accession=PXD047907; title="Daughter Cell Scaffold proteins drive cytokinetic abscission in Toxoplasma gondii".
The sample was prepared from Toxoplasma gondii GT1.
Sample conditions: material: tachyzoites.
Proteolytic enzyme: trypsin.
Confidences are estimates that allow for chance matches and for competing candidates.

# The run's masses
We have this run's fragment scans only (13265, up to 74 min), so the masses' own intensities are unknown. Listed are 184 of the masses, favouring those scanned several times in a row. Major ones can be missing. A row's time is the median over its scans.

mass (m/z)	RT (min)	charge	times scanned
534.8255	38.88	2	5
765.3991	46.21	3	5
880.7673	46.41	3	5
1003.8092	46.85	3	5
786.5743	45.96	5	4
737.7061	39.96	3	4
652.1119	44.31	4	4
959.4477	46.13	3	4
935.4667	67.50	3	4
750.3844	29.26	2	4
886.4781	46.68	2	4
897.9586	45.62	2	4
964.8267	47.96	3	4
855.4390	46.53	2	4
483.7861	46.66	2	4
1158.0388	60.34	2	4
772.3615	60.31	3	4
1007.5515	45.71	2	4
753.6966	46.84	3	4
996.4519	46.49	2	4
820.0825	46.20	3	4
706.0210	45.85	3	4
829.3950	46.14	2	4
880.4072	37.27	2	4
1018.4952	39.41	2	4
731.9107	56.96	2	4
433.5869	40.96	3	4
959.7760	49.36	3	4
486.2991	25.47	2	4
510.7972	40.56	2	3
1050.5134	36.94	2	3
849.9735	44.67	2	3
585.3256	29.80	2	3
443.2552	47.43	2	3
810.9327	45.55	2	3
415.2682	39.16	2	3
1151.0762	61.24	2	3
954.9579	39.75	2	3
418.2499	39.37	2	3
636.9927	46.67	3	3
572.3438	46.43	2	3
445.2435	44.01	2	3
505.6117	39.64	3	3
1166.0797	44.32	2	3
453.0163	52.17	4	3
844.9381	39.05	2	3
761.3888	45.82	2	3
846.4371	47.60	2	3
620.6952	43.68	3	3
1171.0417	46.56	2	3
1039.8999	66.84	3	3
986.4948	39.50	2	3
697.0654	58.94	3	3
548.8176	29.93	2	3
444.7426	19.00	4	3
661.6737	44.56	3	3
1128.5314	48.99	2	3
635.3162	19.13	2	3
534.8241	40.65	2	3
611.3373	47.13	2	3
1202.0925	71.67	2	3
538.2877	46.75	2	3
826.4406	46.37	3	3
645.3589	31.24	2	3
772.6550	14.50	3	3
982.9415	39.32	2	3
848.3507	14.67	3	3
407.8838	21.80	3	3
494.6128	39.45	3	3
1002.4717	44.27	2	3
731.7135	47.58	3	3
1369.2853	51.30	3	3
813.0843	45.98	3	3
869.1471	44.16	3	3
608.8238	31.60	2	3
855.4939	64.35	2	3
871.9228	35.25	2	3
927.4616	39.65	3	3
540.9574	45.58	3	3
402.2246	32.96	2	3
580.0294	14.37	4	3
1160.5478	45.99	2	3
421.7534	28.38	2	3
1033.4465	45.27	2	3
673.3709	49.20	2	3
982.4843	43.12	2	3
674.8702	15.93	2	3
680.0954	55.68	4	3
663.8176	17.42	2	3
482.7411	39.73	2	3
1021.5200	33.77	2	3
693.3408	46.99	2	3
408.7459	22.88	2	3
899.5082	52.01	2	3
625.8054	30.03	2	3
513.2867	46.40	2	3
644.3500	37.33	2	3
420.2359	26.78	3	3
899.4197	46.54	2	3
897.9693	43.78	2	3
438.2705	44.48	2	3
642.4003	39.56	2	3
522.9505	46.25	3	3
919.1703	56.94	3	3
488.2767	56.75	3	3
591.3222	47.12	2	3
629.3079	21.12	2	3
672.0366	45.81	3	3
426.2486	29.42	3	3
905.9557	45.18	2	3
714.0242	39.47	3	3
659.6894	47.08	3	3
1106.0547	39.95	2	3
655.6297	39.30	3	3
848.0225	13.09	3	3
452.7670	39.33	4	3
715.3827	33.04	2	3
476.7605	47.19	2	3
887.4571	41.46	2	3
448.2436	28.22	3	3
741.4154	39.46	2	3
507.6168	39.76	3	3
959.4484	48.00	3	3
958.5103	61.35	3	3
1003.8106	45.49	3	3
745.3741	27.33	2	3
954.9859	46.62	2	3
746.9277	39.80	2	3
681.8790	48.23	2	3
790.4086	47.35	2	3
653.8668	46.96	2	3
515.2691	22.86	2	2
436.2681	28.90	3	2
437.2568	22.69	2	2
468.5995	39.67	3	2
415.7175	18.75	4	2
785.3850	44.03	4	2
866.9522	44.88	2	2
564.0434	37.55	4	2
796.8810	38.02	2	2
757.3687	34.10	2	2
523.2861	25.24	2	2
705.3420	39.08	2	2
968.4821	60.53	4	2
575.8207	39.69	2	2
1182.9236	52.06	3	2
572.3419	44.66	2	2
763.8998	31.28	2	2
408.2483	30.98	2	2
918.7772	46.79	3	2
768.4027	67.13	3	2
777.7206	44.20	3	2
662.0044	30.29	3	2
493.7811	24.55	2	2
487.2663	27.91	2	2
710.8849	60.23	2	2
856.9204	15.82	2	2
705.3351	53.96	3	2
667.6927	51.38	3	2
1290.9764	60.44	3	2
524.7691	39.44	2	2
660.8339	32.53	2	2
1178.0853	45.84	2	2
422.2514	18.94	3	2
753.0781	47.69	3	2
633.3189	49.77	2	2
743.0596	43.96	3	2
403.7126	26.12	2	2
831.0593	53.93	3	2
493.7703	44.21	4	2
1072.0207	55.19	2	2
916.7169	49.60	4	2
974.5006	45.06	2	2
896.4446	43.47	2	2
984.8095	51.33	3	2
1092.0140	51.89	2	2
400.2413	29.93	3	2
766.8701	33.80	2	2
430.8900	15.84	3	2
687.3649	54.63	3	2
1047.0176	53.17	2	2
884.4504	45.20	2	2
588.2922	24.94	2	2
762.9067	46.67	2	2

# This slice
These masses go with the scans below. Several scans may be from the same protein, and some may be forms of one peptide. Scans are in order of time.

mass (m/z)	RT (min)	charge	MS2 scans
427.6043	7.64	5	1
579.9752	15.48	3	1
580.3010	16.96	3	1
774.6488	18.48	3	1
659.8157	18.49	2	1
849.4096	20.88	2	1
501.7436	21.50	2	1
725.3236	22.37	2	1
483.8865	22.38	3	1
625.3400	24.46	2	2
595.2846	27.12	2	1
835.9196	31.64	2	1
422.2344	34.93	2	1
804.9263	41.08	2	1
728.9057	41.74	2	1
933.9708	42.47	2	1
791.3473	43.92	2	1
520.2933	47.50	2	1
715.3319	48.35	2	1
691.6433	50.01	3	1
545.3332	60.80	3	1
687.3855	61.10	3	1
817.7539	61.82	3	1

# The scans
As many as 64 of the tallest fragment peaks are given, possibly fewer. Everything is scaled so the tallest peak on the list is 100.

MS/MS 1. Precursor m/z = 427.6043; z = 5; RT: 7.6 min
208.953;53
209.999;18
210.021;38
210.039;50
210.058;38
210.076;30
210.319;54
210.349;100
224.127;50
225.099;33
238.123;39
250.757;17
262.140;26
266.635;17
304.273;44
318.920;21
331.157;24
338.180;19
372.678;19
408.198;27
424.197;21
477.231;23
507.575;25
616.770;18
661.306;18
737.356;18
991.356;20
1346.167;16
Explained peaks:
262.14 y2 +DK
477.23 y4 +SQ
737.36 y13^2
225.10 b2 +HS
338.18 b3 +I
238.12 b4^2 +H
266.64 b5^2 +G
661.31 b6 +E
331.16 b6^2
507.58 b14^3
372.68 b7-18^2
408.20 b8-18^2
424.20 p-17^5
Peptide candidates: {"HSIHGETASTIRDDHSQDK": "90%"}
Source protein: Hexokinase (HXK, Q969A8)

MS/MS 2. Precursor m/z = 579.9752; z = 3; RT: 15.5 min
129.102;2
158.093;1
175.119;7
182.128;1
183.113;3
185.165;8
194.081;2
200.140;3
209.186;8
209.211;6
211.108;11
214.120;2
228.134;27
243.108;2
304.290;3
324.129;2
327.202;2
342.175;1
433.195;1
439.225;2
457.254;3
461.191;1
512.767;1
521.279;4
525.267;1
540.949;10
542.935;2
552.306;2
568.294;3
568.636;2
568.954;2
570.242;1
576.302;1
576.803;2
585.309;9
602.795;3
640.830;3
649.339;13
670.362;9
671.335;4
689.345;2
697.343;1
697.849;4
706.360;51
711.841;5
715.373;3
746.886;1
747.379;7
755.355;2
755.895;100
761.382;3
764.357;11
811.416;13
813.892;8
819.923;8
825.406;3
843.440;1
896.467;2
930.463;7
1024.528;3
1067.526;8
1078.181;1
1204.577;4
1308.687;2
Explained peaks:
175.12 y1 +R
670.36 y6
457.25 y8^2 +SR
521.28 y9^2 +Q
585.31 y10^2 +Q
649.34 y11^2 +Q
706.36 y12^2 +N
755.90 y13^2 +V
819.92 y14^2 +Q
228.13 b2 +VQ
327.20 b3 +V
158.09 y1-17
896.47 y8-17
1024.53 y9-17
512.77 y9-17^2
576.30 y10-18^2
640.83 y11-17^2
697.85 y12-17^2
746.89 y13-18^2
747.38 y13-17^2
811.42 y14-17^2
211.11 b2-17
200.14 a2
214.12 VN internal
243.11 NQ internal
342.18 QVN internal
576.80 y10-18^2 isotope
Peptide candidates: {"VQVNQQQSRPNANVR": "99%"}
Source protein: Putative small GTP binding protein rab1a (TGGT1_214770, S7W5S1)
Further peaks fit a co-eluting peptide: IVGEHHHSQYIYTR, charge 3, m/z 580.63; its peaks: y5 715.37, y6 843.44, y7 930.46, y8 1067.53, y9 1204.58

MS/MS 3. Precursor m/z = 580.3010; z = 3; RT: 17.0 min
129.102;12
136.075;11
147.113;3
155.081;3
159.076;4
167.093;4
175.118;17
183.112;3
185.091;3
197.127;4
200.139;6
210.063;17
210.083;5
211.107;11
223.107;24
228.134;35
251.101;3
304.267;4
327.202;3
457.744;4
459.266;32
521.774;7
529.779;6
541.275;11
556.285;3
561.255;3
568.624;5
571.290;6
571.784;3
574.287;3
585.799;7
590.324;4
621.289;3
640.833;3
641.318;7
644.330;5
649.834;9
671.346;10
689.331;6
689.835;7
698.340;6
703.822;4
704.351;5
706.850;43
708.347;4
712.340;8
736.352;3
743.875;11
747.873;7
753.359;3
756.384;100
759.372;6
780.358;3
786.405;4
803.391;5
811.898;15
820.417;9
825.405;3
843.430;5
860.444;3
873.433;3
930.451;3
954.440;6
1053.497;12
Against scan 2, the neutral mass is about 0.98 Da heavier. Recurring here: scan 2's b2, b3 and y1. Shifted by that mass, divided by the ion's charge: scan 2's y6 to 671.35, y8^2 to 457.74, y9^2 to 521.77, y10^2 to 585.80, y11^2 to 649.83.
Explained peaks:
175.12 y1 +R
459.27 y4 +ANV
574.29 y5 +N[Deamidated]
671.35 y6 +P
457.74 y8^2 +SR
521.77 y9^2 +Q
585.80 y10^2 +Q
649.83 y11^2 +Q
706.85 y12^2 +N
756.38 y13^2 +V
820.42 y14^2 +Q
228.13 b2 +VQ
327.20 b3 +V
641.32 y11-17^2
698.34 y12-17^2
747.87 y13-17^2
811.90 y14-17^2
211.11 b2-17
200.14 a2
Peptide candidates: {"VQVNQQQSRPN[Deamidated]ANVR": "98%"}
Source protein: Putative small GTP binding protein rab1a (TGGT1_214770, S7W5S1)

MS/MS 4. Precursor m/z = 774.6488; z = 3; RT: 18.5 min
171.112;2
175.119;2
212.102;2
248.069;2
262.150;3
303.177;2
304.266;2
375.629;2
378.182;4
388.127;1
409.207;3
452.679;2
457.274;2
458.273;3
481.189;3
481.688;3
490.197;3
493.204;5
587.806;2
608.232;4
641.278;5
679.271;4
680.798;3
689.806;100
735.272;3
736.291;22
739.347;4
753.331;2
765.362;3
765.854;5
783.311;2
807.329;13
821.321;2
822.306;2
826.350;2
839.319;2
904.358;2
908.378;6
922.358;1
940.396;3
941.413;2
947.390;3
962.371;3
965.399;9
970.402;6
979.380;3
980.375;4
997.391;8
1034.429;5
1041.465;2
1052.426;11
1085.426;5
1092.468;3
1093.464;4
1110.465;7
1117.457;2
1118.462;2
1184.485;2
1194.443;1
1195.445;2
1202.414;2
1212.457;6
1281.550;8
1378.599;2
Explained peaks:
378.18 y3 +C[Carbamidomethyl]AK
493.20 y4 +D
608.23 y5 +D
679.27 y6 +A
736.29 y7 +G
807.33 y8 +A
908.38 y9 +T
965.40 y10 +G
1052.43 y11 +S
1212.46 y12 +C[Carbamidomethyl]
839.32 b7
997.39 b9 +TG
1110.47 b10 +L
947.39 y10-18
1034.43 y11-18
1194.44 y12-18
1195.45 y12-17
735.27 b6-17
821.32 b7-18
822.31 b7-17
922.36 b8-18
979.38 b9-18
980.38 b9-17
490.20 b9-18^2
1092.47 b10-18
1093.46 b10-17
248.07 C[Carbamidomethyl]S internal
Peptide candidates: {"QQHEDNSTGLC[Carbamidomethyl]SGTAGADDC[Carbamidomethyl]AK": "99%"}
Source protein: Serine/threonine-protein phosphatase (TGGT1_215170, S7UR31)
Further peaks fit a co-eluting peptide: VAPPVDGSSSSSSESR, charge 2, m/z 774.86; its peaks: b2 171.11, y1 175.12, y2 262.15, y8 826.35, y10 970.40, y11 1085.43, y13 1281.55, y14 1378.60

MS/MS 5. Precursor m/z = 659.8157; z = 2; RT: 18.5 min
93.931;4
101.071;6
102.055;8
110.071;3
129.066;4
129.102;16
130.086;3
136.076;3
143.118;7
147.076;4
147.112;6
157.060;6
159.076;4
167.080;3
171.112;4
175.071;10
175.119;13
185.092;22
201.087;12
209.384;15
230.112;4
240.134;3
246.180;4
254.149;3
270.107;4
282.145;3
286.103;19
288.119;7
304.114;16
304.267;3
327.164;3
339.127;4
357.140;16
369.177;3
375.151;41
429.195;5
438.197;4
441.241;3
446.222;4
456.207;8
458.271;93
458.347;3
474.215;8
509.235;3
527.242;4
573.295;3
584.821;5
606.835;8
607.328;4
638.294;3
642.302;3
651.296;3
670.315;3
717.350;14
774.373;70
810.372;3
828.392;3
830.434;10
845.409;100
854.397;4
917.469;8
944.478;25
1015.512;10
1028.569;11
Explained peaks:
175.12 y1 +R
458.27 y4 +PSV
573.30 y5 +D
717.35 y7 +GS
774.37 y8 +G
845.41 y9 +A
944.48 y10 +V
1015.51 y11 +A
175.07 b2 +SS
304.11 b3 +E
375.15 b4 +A
474.22 b5 +V
441.24 y4-17
828.39 y9-17
157.06 b2-18
286.10 b3-18
357.14 b4-18
456.21 b5-18
527.24 b6-18
147.08 a2
446.22 a5
651.30 p-17^2
101.07 AG-28 internal
129.07 AG internal
143.12 AV-28 internal
167.08 PS-18 internal
171.11 AV internal
185.09 PS internal
201.09 EA internal
270.11 SEA-18 internal
288.12 SEA internal
102.06 Imm-E
Peptide candidates: {"SSEAVAGGSDPSVR": "99%"}
Source protein: Serine/threonine-protein phosphatase (TGGT1_215170, S7UR31)

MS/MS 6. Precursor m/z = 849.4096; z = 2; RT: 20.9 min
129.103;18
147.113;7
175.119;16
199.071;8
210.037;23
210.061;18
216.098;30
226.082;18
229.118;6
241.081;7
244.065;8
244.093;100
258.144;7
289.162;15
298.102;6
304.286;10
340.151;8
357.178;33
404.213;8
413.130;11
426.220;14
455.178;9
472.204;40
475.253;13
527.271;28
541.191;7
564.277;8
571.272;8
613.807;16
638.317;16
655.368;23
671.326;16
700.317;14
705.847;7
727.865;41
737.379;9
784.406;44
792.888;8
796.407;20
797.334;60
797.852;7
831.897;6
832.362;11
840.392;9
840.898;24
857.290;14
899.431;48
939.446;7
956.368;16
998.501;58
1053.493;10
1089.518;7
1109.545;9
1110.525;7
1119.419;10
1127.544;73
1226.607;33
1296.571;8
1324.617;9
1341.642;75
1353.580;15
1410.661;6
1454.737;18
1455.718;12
Explained peaks:
175.12 y1 +R
289.16 y2 +N
426.22 y3 +H
527.27 y4 +T
655.37 y5 +K
784.41 y6 +E
899.43 y7 +D
998.50 y8 +V
1127.54 y9 +E
564.28 y9^2
1226.61 y10 +V
613.81 y10^2
1341.64 y11 +D
671.33 y11^2
1454.74 y12 +I
727.87 y12^2
244.09 b2 +NE
357.18 b3 +I
472.20 b4 +D
571.27 b5 +V
700.32 b6 +E
1109.55 y9-18
1110.53 y9-17
1324.62 y11-17
226.08 b2-18
340.15 b3-17
455.18 b4-17
216.10 a2
840.39 p-18^2
840.90 p-17^2
229.12 ID internal
258.14 EK internal
Peptide candidates: {"NEIDVEVDEKTHNR": "99%"}
Source protein: Hexokinase (HXK, Q969A8)

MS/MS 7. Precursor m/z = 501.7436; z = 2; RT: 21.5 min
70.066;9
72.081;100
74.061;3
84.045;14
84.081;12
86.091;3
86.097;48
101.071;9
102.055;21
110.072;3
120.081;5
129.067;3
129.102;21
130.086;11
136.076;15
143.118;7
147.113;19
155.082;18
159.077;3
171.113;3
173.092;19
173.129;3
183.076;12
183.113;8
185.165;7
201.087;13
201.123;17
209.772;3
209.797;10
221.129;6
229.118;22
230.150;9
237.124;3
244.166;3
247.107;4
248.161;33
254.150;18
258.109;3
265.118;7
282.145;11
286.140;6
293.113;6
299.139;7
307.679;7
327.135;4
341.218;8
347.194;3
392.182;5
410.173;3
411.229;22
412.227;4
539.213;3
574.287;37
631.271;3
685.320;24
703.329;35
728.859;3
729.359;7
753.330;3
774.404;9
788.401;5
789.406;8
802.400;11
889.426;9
Explained peaks:
147.11 y1 +K
248.16 y2 +T
574.29 y4 +YY
703.33 y5 +E
802.40 y6 +V
201.09 b2 +EA
129.10 y1-18
130.09 y1-17
230.15 y2-18
685.32 y5-18
183.08 b2-18
282.15 b3-18
102.06 a1
173.09 a2
143.12 AV-28 internal
171.11 AV internal
201.12 VE-28 internal
229.12 VE internal
237.12 YT-28 internal
247.11 YT-18 internal
265.12 YT internal
293.11 EY internal
299.14 YY-28 internal
327.14 YY internal
392.18 VEY internal
72.08 Imm-V
74.06 Imm-T
84.05 Imm-E-18
84.08 Imm-K-17
136.08 Imm-Y
Peptide candidates: {"EAVEYYTK": "99%"}
Source protein: Hexokinase (HXK, Q969A8)

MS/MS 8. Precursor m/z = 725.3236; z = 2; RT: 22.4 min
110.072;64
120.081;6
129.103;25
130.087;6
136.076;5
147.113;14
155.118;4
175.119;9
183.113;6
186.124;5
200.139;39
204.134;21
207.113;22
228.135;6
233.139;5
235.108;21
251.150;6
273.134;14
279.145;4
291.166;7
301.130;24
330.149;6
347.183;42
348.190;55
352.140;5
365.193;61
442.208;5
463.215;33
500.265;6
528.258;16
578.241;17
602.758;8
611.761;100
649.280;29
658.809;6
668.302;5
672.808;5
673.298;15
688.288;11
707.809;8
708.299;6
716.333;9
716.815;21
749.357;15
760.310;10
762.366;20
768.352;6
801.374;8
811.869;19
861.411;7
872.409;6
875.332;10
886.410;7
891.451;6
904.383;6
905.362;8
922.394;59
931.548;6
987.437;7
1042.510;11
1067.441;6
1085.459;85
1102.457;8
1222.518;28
Explained peaks:
147.11 y1 +K
204.13 y2 +G
291.17 y3 +S
348.19 y4 +G
463.22 y5 +D
578.24 y6 +D
649.28 y7 +A
762.37 y8 +I
922.39 y9 +C[Carbamidomethyl]
1085.46 y10 +Y
1222.52 y11 +H
611.76 y11^2
668.30 y12^2 +I
228.14 b2 +NI
365.19 b3 +H
528.26 b4 +Y
688.29 b5 +C[Carbamidomethyl]
801.37 b6 +I
872.41 b7 +A
987.44 b8 +D
1102.46 b9 +D
129.10 y1-18
130.09 y1-17
186.12 y2-18
904.38 y9-18
905.36 y9-17
1067.44 y10-18
602.76 y11-18^2
347.18 b3-18
200.14 a2
500.27 a4
716.82 p-17^2
251.15 IH internal
273.13 HY-28 internal
301.13 HY internal
110.07 Imm-H
136.08 Imm-Y
Peptide candidates: {"NIHYC[Carbamidomethyl]IADDGSGK": "99%"}
Source protein: Hexokinase (HXK, Q969A8)

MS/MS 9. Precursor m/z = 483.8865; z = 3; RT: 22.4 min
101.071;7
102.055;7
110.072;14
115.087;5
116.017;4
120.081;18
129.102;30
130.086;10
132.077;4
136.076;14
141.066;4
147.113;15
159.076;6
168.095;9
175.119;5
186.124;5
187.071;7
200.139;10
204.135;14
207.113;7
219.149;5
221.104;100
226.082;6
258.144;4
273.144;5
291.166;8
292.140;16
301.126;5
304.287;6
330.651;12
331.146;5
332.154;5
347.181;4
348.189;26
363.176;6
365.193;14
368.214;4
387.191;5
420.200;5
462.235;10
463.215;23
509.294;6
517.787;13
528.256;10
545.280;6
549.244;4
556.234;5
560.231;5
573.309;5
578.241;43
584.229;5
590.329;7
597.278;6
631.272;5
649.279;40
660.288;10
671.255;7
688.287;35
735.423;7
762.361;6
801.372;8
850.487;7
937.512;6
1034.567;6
The same neutral mass as scan 8, in a different charge state and at about the same time. Shared peaks include scan 8's y1, y2, y3, y4, y5, y6, y7 and y8.
Explained peaks:
147.11 y1 +K
204.14 y2 +G
291.17 y3 +S
348.19 y4 +G
463.22 y5 +D
578.24 y6 +D
649.28 y7 +A
762.36 y8 +I
365.19 b3 +NIH
528.26 b4 +Y
688.29 b5 +C[Carbamidomethyl]
801.37 b6 +I
129.10 y1-18
130.09 y1-17
186.12 y2-18
560.23 y6-18
631.27 y7-18
347.18 b3-18
671.26 b5-17
200.14 a2
660.29 a5
159.08 AD-28 internal
187.07 AD internal
110.07 Imm-H
136.08 Imm-Y
Peptide candidates: {"NIHYC[Carbamidomethyl]IADDGSGK": "99%"}
Source protein: Hexokinase (HXK, Q969A8)

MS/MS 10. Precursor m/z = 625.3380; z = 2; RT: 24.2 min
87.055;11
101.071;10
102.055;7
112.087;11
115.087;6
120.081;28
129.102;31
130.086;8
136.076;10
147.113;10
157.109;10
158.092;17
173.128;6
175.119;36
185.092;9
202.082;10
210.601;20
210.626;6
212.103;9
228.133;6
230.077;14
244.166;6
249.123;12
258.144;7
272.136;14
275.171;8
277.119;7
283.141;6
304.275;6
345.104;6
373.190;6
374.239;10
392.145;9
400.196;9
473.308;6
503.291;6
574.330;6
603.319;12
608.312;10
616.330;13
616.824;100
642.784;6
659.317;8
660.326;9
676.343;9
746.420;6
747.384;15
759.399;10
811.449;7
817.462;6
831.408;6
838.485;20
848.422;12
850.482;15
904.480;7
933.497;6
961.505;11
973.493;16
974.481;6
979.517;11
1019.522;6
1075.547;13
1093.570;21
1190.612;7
Explained peaks:
175.12 y1 +R
503.29 y4 +TLN
574.33 y5 +A
850.48 y7 +YL
979.52 y8 +E
1093.57 y9 +N
400.20 b3 +RNE
676.34 b5 +YL
747.38 b6 +A
848.42 b7 +T
961.51 b8 +L
1075.55 b9 +N
157.11 y1-18
158.09 y1-17
272.14 y2-17
659.32 b5-17
831.41 b7-17
616.33 p-18^2
616.82 p-17^2
228.13 LN internal
87.06 Imm-N
102.06 Imm-E
112.09 Imm-R-17
136.08 Imm-Y
Peptide candidates: {"RNEYLATLNR": "99%"}
Source protein: protein disulfide-isomerase (TGGT1_249270, S7V0F2)

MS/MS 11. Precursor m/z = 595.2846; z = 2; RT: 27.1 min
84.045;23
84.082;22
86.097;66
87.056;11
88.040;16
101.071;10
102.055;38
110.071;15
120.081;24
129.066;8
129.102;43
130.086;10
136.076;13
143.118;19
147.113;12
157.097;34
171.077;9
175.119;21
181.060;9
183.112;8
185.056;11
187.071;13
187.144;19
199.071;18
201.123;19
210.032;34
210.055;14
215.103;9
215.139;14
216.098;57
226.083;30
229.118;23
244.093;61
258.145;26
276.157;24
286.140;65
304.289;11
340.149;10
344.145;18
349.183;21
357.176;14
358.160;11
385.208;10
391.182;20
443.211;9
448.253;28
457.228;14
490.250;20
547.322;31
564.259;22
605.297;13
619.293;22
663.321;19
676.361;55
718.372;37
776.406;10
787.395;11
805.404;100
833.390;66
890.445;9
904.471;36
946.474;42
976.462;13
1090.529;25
Compared with scan 6, the neutral mass is about 508.25 Da lighter. Shared peaks include scan 6's b2 and b3. Shifted by that mass: scan 6's y5 to 147.11 (y1 here), y6 to 276.16 (y2 here), y7 to 391.18 (y3 here), y8 to 490.25 (y4 here), y9 to 619.29 (y5 here).
Explained peaks:
147.11 y1 +K
276.16 y2 +E
391.18 y3 +D
490.25 y4 +V
619.29 y5 +E
833.39 y7 +DV
946.47 y8 +I
244.09 b2 +NE
357.18 b3 +I
129.10 y1-18
130.09 y1-17
258.15 y2-18
226.08 b2-18
340.15 b3-17
87.06 a1
216.10 a2
344.15 DVE internal
358.16 EID internal
443.21 DVEV internal
457.23 EIDV internal
84.05 Imm-E-18
84.08 Imm-K-17
86.10 Imm-L/I
88.04 Imm-D
102.06 Imm-E
Peptide candidates: {"NEIDVEVDEK": "99%"}
Source protein: Hexokinase (HXK, Q969A8)
Further peaks fit a co-eluting peptide: VGEVEEVVSSR, charge 2, m/z 595.31; its peaks: b2 157.10, y1 175.12, b3 286.14, y3 349.18, b4 385.21, y4 448.25, y5 547.32, y6 676.36, y7 805.40, y8 904.47

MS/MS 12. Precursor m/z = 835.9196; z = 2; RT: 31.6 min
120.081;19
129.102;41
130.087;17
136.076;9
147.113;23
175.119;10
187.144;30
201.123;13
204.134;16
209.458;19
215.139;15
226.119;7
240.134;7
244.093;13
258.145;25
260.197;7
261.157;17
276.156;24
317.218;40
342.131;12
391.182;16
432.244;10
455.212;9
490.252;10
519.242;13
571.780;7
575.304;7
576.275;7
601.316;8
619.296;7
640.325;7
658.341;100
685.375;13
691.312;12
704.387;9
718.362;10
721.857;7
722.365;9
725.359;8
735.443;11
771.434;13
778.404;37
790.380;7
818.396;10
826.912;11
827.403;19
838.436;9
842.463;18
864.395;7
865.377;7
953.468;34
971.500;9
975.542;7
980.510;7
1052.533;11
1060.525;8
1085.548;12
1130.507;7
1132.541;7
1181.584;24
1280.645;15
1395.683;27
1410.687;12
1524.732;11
Against scan 11, this peptide measures about 481.27 Da heavier. The peaks in common include that scan's y1, y2, y3, y4 and y5. Moved by the same mass: scan 11's b2 to 725.36 (b6 here), b3 to 838.44 (b7 here).
Explained peaks:
147.11 y1 +K
276.16 y2 +E
391.18 y3 +D
490.25 y4 +V
619.30 y5 +E
718.36 y6 +V
721.86 y12^2
778.40 y13^2 +L
725.36 b6
838.44 b7 +I
953.47 b8 +D
1052.53 b9 +V
1181.58 b10 +E
1280.65 b11 +V
1395.68 b12 +D
1524.73 b13 +E
129.10 y1-18
130.09 y1-17
258.15 y2-18
201.12 a2
826.91 p-18^2
827.40 p-17^2
722.37 y12^2 isotope
Peptide candidates: {"DLPRNEIDVEVDEK": "99%"}
Source protein: Hexokinase (HXK, Q969A8)

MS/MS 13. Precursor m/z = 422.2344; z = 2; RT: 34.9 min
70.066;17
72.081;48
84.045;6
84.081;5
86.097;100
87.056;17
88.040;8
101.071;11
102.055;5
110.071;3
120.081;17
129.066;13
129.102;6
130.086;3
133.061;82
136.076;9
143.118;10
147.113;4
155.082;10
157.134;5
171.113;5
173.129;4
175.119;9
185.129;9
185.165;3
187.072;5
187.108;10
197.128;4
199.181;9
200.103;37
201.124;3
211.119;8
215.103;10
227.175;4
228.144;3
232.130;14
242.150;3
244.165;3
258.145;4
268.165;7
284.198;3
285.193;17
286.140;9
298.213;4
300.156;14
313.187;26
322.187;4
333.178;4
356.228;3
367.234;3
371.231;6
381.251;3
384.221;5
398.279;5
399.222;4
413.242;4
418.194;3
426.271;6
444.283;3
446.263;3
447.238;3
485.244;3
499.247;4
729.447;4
Explained peaks:
133.06 y1 +N
232.13 y2 +V
418.19 y4 +AD
129.07 b2 +GA
200.10 b3 +A
313.19 b4 +L
426.27 b5 +I
215.10 y2-17
101.07 a2
285.19 a4
398.28 a5
157.13 AL-28 internal
185.13 AL internal
187.07 AD internal
199.18 LI-28 internal
227.18 LI internal
286.14 ADV internal
298.21 ALI internal
300.16 IAD internal
399.22 IADV internal
413.24 LIAD internal
72.08 Imm-V
86.10 Imm-L/I
87.06 Imm-N
88.04 Imm-D
Peptide candidates: {"GAALIADVN": "99%"}
Source protein: Hexokinase (HXK, Q969A8)

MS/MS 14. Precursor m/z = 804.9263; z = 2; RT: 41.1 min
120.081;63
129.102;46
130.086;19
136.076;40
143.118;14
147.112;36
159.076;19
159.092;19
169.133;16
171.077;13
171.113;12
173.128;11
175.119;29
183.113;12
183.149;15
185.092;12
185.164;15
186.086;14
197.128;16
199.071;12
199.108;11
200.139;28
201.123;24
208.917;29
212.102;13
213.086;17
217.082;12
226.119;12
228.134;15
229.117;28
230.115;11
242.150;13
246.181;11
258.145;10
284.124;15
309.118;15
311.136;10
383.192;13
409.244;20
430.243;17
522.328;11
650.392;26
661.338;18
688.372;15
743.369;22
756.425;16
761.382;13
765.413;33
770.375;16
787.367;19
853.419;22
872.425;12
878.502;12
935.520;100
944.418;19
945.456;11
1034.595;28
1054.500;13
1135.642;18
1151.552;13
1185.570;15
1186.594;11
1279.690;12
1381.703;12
Explained peaks:
147.11 y1 +K
246.18 y2 +V
409.24 y3 +Y
522.33 y4 +L
650.39 y6 +GA
765.41 y7 +D
878.50 y8 +I
935.52 y9 +G
1034.60 y10 +V
1135.64 y11 +T
1279.69 y13 +GS
229.12 b2 +LD
129.10 y1-18
130.09 y1-17
201.12 a2
242.15 GAL internal
258.15 TVG internal
136.08 Imm-Y
Peptide candidates: {"LDTGSTVGIDGALYVK": "99%"}
Source protein: Hexokinase (HXK, Q969A8)

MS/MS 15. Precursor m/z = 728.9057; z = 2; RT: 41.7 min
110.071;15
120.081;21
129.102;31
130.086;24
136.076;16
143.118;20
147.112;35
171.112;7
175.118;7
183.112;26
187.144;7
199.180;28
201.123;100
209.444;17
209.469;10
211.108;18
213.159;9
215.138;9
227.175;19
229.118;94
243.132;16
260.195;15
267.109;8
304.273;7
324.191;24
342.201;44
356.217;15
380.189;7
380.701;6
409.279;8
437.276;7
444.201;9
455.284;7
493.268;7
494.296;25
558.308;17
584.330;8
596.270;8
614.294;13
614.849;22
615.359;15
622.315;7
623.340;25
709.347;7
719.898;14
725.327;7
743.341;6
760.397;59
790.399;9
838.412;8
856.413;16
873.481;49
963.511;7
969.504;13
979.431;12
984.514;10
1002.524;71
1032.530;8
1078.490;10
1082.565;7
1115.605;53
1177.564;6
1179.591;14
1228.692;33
Explained peaks:
147.11 y1 +K
260.20 y2 +L
494.30 y4 +SF
623.34 y5 +E
760.40 y6 +H
380.70 y6^2
873.48 y7 +L
1002.52 y8 +E
1115.61 y9 +L
558.31 y9^2
1228.69 y10 +L
614.85 y10^2
229.12 b2 +EV
342.20 b3 +L
455.28 b4 +L
584.33 b5 +E
963.51 b8 +LHE
129.10 y1-18
130.09 y1-17
984.51 y8-18
211.11 b2-18
324.19 b3-18
437.28 b4-18
1032.53 b9-18
1179.59 b10-18
201.12 a2
719.90 p-18^2
199.18 LL-28 internal
213.16 VL internal
215.14 LE-28 internal
227.18 LL internal
243.13 LE internal
267.11 HE internal
356.22 LLE internal
380.19 ELH internal
110.07 Imm-H
120.08 Imm-F
Peptide candidates: {"EVLLELHESFLK": "99%"}
Source protein: Hexokinase (HXK, Q969A8)
Further peaks fit a co-eluting peptide: GIISYTDEEVVSSDFVHC[Carbamidomethyl]K, charge 3, m/z 729.01; its peaks: b2 171.11, y3 444.20, y8 979.43, y9 1078.49, y10 1177.56

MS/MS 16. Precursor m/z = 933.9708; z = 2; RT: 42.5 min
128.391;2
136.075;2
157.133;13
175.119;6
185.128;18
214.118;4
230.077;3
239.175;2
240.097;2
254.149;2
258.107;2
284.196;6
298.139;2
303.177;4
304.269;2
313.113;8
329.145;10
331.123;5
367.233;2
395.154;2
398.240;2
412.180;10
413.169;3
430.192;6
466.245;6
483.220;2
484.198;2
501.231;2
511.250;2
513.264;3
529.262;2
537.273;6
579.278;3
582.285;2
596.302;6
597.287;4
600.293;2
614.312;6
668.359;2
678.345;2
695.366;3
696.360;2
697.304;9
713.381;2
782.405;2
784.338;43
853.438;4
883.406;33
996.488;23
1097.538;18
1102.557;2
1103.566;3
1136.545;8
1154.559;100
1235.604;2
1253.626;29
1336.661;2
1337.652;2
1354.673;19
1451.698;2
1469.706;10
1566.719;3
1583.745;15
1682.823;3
Explained peaks:
175.12 y1 +R
303.18 y2 +Q
537.27 y4 +AY
697.30 y5 +C[Carbamidomethyl]
784.34 y6 +S
883.41 y7 +V
996.49 y8 +L
1097.54 y9 +T
1154.56 y10 +G
1253.63 y11 +V
1354.67 y12 +T
1469.71 y13 +D
1583.75 y14 +N
1682.82 y15 +V
185.13 b2 +AI
284.20 b3 +V
398.24 b4 +N
513.26 b5 +D
614.31 b6 +T
713.38 b7 +V
1136.55 y10-18
1336.66 y12-18
1337.65 y12-17
1451.70 y13-18
1566.72 y14-17
596.30 b6-18
597.29 b6-17
695.37 b7-18
696.36 b7-17
853.44 b9-18
157.13 a2
214.12 VN internal
230.08 ND internal
313.11 NDT-18 internal
329.15 VND internal
331.12 NDT internal
430.19 VNDT internal
136.08 Imm-Y
Peptide candidates: {"AIVNDTVGTLVSC[Carbamidomethyl]AYQR": "99%"}
Source protein: Hexokinase (HXK, Q969A8)

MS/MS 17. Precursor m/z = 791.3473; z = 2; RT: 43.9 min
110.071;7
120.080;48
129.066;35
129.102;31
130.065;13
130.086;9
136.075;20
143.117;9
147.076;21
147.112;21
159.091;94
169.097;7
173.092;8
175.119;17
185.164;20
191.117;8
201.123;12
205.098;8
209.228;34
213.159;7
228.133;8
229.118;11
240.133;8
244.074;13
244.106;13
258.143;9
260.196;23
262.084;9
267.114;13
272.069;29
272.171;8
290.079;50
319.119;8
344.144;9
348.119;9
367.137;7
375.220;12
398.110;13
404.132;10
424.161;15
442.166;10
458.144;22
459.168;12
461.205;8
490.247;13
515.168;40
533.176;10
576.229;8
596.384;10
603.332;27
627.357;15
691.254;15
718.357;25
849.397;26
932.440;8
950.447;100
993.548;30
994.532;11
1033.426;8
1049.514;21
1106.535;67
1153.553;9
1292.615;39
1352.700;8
Explained peaks:
147.11 y1 +K
260.20 y2 +I
375.22 y3 +D
490.25 y4 +D
603.33 y5 +L
718.36 y6 +D
849.40 y7 +M
950.45 y8 +T
1049.51 y9 +V
1106.54 y10 +G
1292.62 y11 +W
290.08 b2 +EC[Carbamidomethyl]
533.18 b4 +WG
129.10 y1-18
130.09 y1-17
932.44 y8-18
272.07 b2-18
458.14 b3-18
515.17 b4-18
262.08 a2
201.12 VT internal
229.12 DL internal
240.13 GVT-18 internal
244.11 WG internal
258.14 GVT internal
344.14 DLD internal
348.12 TMD internal
459.17 DLDD internal
461.21 TMDL internal
159.09 Imm-W
Peptide candidates: {"EC[Carbamidomethyl]WGVTMDLDDIK": "99%"}
Source protein: Hexokinase (HXK, Q969A8)

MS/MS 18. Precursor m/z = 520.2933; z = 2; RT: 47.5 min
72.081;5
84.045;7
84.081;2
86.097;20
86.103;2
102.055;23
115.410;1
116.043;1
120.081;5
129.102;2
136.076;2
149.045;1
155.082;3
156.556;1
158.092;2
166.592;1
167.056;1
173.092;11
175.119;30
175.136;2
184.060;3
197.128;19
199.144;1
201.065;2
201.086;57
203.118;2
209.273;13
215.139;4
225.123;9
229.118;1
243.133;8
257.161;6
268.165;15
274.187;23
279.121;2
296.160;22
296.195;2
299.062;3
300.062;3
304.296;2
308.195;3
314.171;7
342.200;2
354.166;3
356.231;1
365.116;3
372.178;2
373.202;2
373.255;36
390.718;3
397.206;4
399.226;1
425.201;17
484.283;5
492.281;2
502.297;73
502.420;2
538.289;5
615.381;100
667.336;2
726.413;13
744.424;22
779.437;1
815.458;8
Explained peaks:
175.12 y1 +R
274.19 y2 +V
373.26 y3 +V
502.30 y4 +E
615.38 y5 +L
308.20 y5^2
744.42 y6 +E
815.46 y7 +A
225.12 b2 +[Gln->pyro-Glu]-QL
296.16 b3 +A
425.20 b4 +E
538.29 b5 +L
158.09 y1-17
257.16 y2-17
356.23 y3-17
484.28 y4-18
726.41 y6-18
399.23 y7-18^2
84.05 a1
197.13 a2
268.17 a3
397.21 a4
173.09 AE-28 internal
199.14 VV internal
201.09 AE internal
215.14 EL-28 internal
229.12 EV internal
243.13 EL internal
314.17 LAE internal
342.20 LEV internal
354.17 ELE-18 internal
372.18 ELE internal
72.08 Imm-V
86.10 Imm-L/I
102.06 Imm-E
Peptide candidates: {"[Gln->pyro-Glu]-QLAELEVVR": "99%"}
Source protein: Hexokinase (HXK, Q969A8)

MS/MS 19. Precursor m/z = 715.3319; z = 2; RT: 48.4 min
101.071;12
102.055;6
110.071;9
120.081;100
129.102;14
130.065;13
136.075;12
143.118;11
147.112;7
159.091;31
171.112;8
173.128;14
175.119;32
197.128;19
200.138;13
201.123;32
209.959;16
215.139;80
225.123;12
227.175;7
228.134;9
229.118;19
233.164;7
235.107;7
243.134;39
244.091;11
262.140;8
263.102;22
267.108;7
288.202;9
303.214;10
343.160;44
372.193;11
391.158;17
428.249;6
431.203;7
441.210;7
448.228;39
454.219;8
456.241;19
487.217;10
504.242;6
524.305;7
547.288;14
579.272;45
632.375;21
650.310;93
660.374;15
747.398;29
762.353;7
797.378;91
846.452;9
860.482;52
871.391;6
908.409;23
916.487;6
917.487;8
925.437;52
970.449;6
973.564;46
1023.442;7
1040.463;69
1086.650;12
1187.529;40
Explained peaks:
175.12 y1 +R
288.20 y2 +I
448.23 y3 +C[Carbamidomethyl]
579.27 y4 +M
650.31 y5 +A
797.38 y6 +F
925.44 y7 +Q
1040.46 y8 +D
1187.53 y9 +F
243.13 b2 +EL
431.20 y3-17
908.41 y7-17
1023.44 y8-17
225.12 b2-18
372.19 b3-18
487.22 b4-18
102.06 a1
215.14 a2
235.11 FD-28 internal
244.09 DQ internal
263.10 FD internal
391.16 FDQ internal
504.24 LFDQ internal
101.07 Imm-Q
120.08 Imm-F
Peptide candidates: {"ELFDQFAMC[Carbamidomethyl]IR": "99%"}
Source protein: Hexokinase (HXK, Q969A8)
Further peaks fit a co-eluting peptide: DLNLLLDSLEKR, charge 2, m/z 714.91; its peaks: b2 229.12, y2 303.21, b3 343.16, b4 456.24, y5 632.38, y6 747.40, y7 860.48, y8 973.56, y9 1086.65

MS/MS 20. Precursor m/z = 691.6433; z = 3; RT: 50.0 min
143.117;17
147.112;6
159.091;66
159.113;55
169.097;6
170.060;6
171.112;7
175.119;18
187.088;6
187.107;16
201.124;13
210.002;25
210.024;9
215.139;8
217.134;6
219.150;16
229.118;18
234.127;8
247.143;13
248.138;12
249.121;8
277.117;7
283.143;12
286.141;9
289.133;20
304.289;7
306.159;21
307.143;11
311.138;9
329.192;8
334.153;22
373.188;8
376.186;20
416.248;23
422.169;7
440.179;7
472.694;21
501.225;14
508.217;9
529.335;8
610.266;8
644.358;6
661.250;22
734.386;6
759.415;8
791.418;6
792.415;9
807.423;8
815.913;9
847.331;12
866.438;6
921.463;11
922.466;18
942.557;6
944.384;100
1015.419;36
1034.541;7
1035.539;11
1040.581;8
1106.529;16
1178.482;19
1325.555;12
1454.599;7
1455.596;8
Explained peaks:
147.11 y1 +K
307.14 y2 +C[Carbamidomethyl]
501.23 y4 +GH
661.25 y5 +C[Carbamidomethyl]
847.33 y6 +W
944.38 y7 +P
472.69 y7^2
1015.42 y8 +A
508.22 y8^2
1178.48 y9 +Y
1325.56 y10 +F
1454.60 y11 +E
187.11 b2 +SV
373.19 b3 +W
289.13 y2-18
169.10 b2-18
159.11 a2
201.12 VE-28 internal
219.15 FV-28 internal
229.12 VE internal
247.14 FV internal
249.12 EF-28 internal
277.12 EF internal
283.14 FY-28 internal
306.16 WF-28 internal
311.14 FY internal
334.15 WF internal
376.19 FVE internal
422.17 EFY-18 internal
440.18 EFY internal
159.09 Imm-W
1455.60 y11 isotope
Peptide candidates: {"SVWFVEFYAPWC[Carbamidomethyl]GHC[Carbamidomethyl]K": "99%"}
Source protein: protein disulfide-isomerase (TGGT1_249270, S7V0F2)
Further peaks fit a co-eluting peptide: GIDVQQVSLVINYDLPATK, charge 3, m/z 691.71; its peaks: b2 171.11, b3 286.14, y4 416.25, y5 529.34, y6 644.36, y7 807.42, y8 921.46

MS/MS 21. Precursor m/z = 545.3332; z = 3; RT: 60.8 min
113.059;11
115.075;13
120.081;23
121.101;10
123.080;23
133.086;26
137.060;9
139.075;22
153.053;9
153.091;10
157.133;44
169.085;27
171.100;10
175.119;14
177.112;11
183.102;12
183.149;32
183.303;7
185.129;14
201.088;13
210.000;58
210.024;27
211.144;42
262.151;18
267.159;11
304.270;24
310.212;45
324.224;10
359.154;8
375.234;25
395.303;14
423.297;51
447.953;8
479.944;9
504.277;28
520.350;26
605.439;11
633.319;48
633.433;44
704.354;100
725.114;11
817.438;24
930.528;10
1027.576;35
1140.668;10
Explained peaks:
175.12 y1 +R
262.15 y2 +S
375.23 y3 +L
504.28 y4 +E
633.32 y5 +E
704.35 y6 +A
817.44 y7 +I
930.53 y8 +L
1027.58 y9 +P
1140.67 y10 +L
185.13 b2 +AL
157.13 a2
310.21 PLV internal
423.30 LPLV internal
520.35 PLVLP internal
633.43 PLVLPL internal
Peptide candidates: {"ALPLVLPLIAEELSR": "99%"}
Source protein: Uncharacterized protein (TGGT1_216210, S7W0K6)

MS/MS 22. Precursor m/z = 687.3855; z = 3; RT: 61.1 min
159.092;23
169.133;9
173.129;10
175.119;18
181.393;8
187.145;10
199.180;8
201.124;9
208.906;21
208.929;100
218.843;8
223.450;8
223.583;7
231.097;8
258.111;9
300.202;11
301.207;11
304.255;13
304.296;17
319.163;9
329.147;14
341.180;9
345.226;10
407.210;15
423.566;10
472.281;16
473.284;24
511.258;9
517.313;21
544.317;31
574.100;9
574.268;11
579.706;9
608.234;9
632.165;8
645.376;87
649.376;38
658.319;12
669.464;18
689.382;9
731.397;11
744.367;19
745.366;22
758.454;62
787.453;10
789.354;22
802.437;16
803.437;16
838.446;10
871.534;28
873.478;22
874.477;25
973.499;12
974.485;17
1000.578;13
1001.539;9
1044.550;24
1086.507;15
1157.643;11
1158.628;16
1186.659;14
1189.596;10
Explained peaks:
175.12 y1 +R
345.23 y3 +VA
473.28 y4 +Q
544.32 y5 +A
645.38 y6 +T
758.45 y7 +L
871.53 y8 +I
1000.58 y9 +E
1186.66 y10 +W
201.12 b2 +LS
472.28 b5 +SAL
874.48 b9
1189.60 b11 +WE
341.18 b4-18
173.13 a2
159.09 Imm-W
Peptide candidates: {"LSSALLSTTWEILTAQVAR": "99%"}
Source protein: Uncharacterized protein (TGGT1_216210, S7W0K6)

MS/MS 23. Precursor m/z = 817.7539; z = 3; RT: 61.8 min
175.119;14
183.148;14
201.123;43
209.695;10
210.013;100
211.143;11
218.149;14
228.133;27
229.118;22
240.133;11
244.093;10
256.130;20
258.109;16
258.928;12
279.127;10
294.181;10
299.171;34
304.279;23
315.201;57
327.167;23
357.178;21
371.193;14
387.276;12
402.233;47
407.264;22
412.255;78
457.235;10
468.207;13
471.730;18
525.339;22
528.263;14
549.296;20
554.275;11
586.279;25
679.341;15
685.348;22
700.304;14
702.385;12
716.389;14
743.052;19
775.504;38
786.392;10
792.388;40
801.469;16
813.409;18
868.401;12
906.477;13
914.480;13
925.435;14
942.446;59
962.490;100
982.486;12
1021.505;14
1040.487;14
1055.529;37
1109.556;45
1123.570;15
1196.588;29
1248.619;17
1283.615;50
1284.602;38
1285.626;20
Explained peaks:
218.15 y2 +AK
315.20 y3 +P
402.23 y4 +S
549.30 y5 +F
792.39 y7 +NE
962.49 y9 +GL
1109.56 y10 +F
1196.59 y11 +S
1283.62 y12 +S
201.12 b2 +LS
457.24 b4 +QQ
586.28 b5 +E
685.35 b6 +V
813.41 b7 +Q
942.45 b8 +E
1055.53 b9 +L
228.13 VQ internal
229.12 EV internal
244.09 NE internal
256.13 SPA internal
258.11 QE internal
371.19 QEL internal
Peptide candidates: {"LSQQEVQELLSSFGLNEFSPAK": "99%"}
Source protein: Oxidation resistance protein 1 (TGGT1_209450, S7UJE0)

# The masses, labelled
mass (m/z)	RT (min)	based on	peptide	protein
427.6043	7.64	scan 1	HSIHGETASTIRDDHSQDK	HXK
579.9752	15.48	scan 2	VQVNQQQSRPNANVR	Putative small GTP binding protein rab1a (S7W5S1)
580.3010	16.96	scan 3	VQVNQQQSRPN[Deamidated]ANVR	Putative small GTP binding protein rab1a (S7W5S1)
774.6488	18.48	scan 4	QQHEDNSTGLC[Carbamidomethyl]SGTAGADDC[Carbamidomethyl]AK	Serine/threonine-protein phosphatase (S7UR31)
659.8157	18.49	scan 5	SSEAVAGGSDPSVR	Serine/threonine-protein phosphatase (S7UR31)
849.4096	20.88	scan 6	NEIDVEVDEKTHNR	HXK
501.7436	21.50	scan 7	EAVEYYTK	HXK
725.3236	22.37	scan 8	NIHYC[Carbamidomethyl]IADDGSGK	HXK
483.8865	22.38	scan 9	NIHYC[Carbamidomethyl]IADDGSGK	HXK
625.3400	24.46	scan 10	RNEYLATLNR	protein disulfide-isomerase (S7V0F2)
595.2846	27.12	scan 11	NEIDVEVDEK	HXK
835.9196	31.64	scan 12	DLPRNEIDVEVDEK	HXK
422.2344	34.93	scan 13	GAALIADVN	HXK
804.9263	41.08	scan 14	LDTGSTVGIDGALYVK	HXK
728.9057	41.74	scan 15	EVLLELHESFLK	HXK
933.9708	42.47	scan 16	AIVNDTVGTLVSC[Carbamidomethyl]AYQR	HXK
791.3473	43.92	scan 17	EC[Carbamidomethyl]WGVTMDLDDIK	HXK
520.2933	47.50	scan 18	[Gln->pyro-Glu]-QLAELEVVR	HXK
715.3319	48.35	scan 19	ELFDQFAMC[Carbamidomethyl]IR	HXK
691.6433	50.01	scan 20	SVWFVEFYAPWC[Carbamidomethyl]GHC[Carbamidomethyl]K	protein disulfide-isomerase (S7V0F2)
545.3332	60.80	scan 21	ALPLVLPLIAEELSR	Uncharacterized protein (S7W0K6)
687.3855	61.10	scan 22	LSSALLSTTWEILTAQVAR	Uncharacterized protein (S7W0K6)
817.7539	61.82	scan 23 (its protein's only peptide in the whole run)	LSQQEVQELLSSFGLNEFSPAK	Oxidation resistance protein 1 (S7UJE0) (rests on one peptide)

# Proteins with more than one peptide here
- Scans 1, 6, 7, 8, 9, 11, 12, 13, 14, 15, 16, 17, 18 and 19: 13 peptides of Hexokinase (HXK, Q969A8). These scans cover residues 12-20, 28-39, 133-143, 223-239, 285-302, 340-358, 367-379, 410-425, 431-438 and 447-468 of its 468 residues.
- Scans 4 and 5: 2 peptides of Serine/threonine-protein phosphatase (TGGT1_215170, S7UR31). These scans cover residues 52-73 and 165-178 of its 552 residues.
- Scans 10 and 20: 2 peptides of protein disulfide-isomerase (TGGT1_249270, S7V0F2). These scans cover residues 308-323 and 438-447 of its 547 residues.
- Scans 21 and 22: 2 peptides of Uncharacterized protein (TGGT1_216210, S7W0K6). These scans cover residues 1650-1668 and 3791-3805 of its 5565 residues.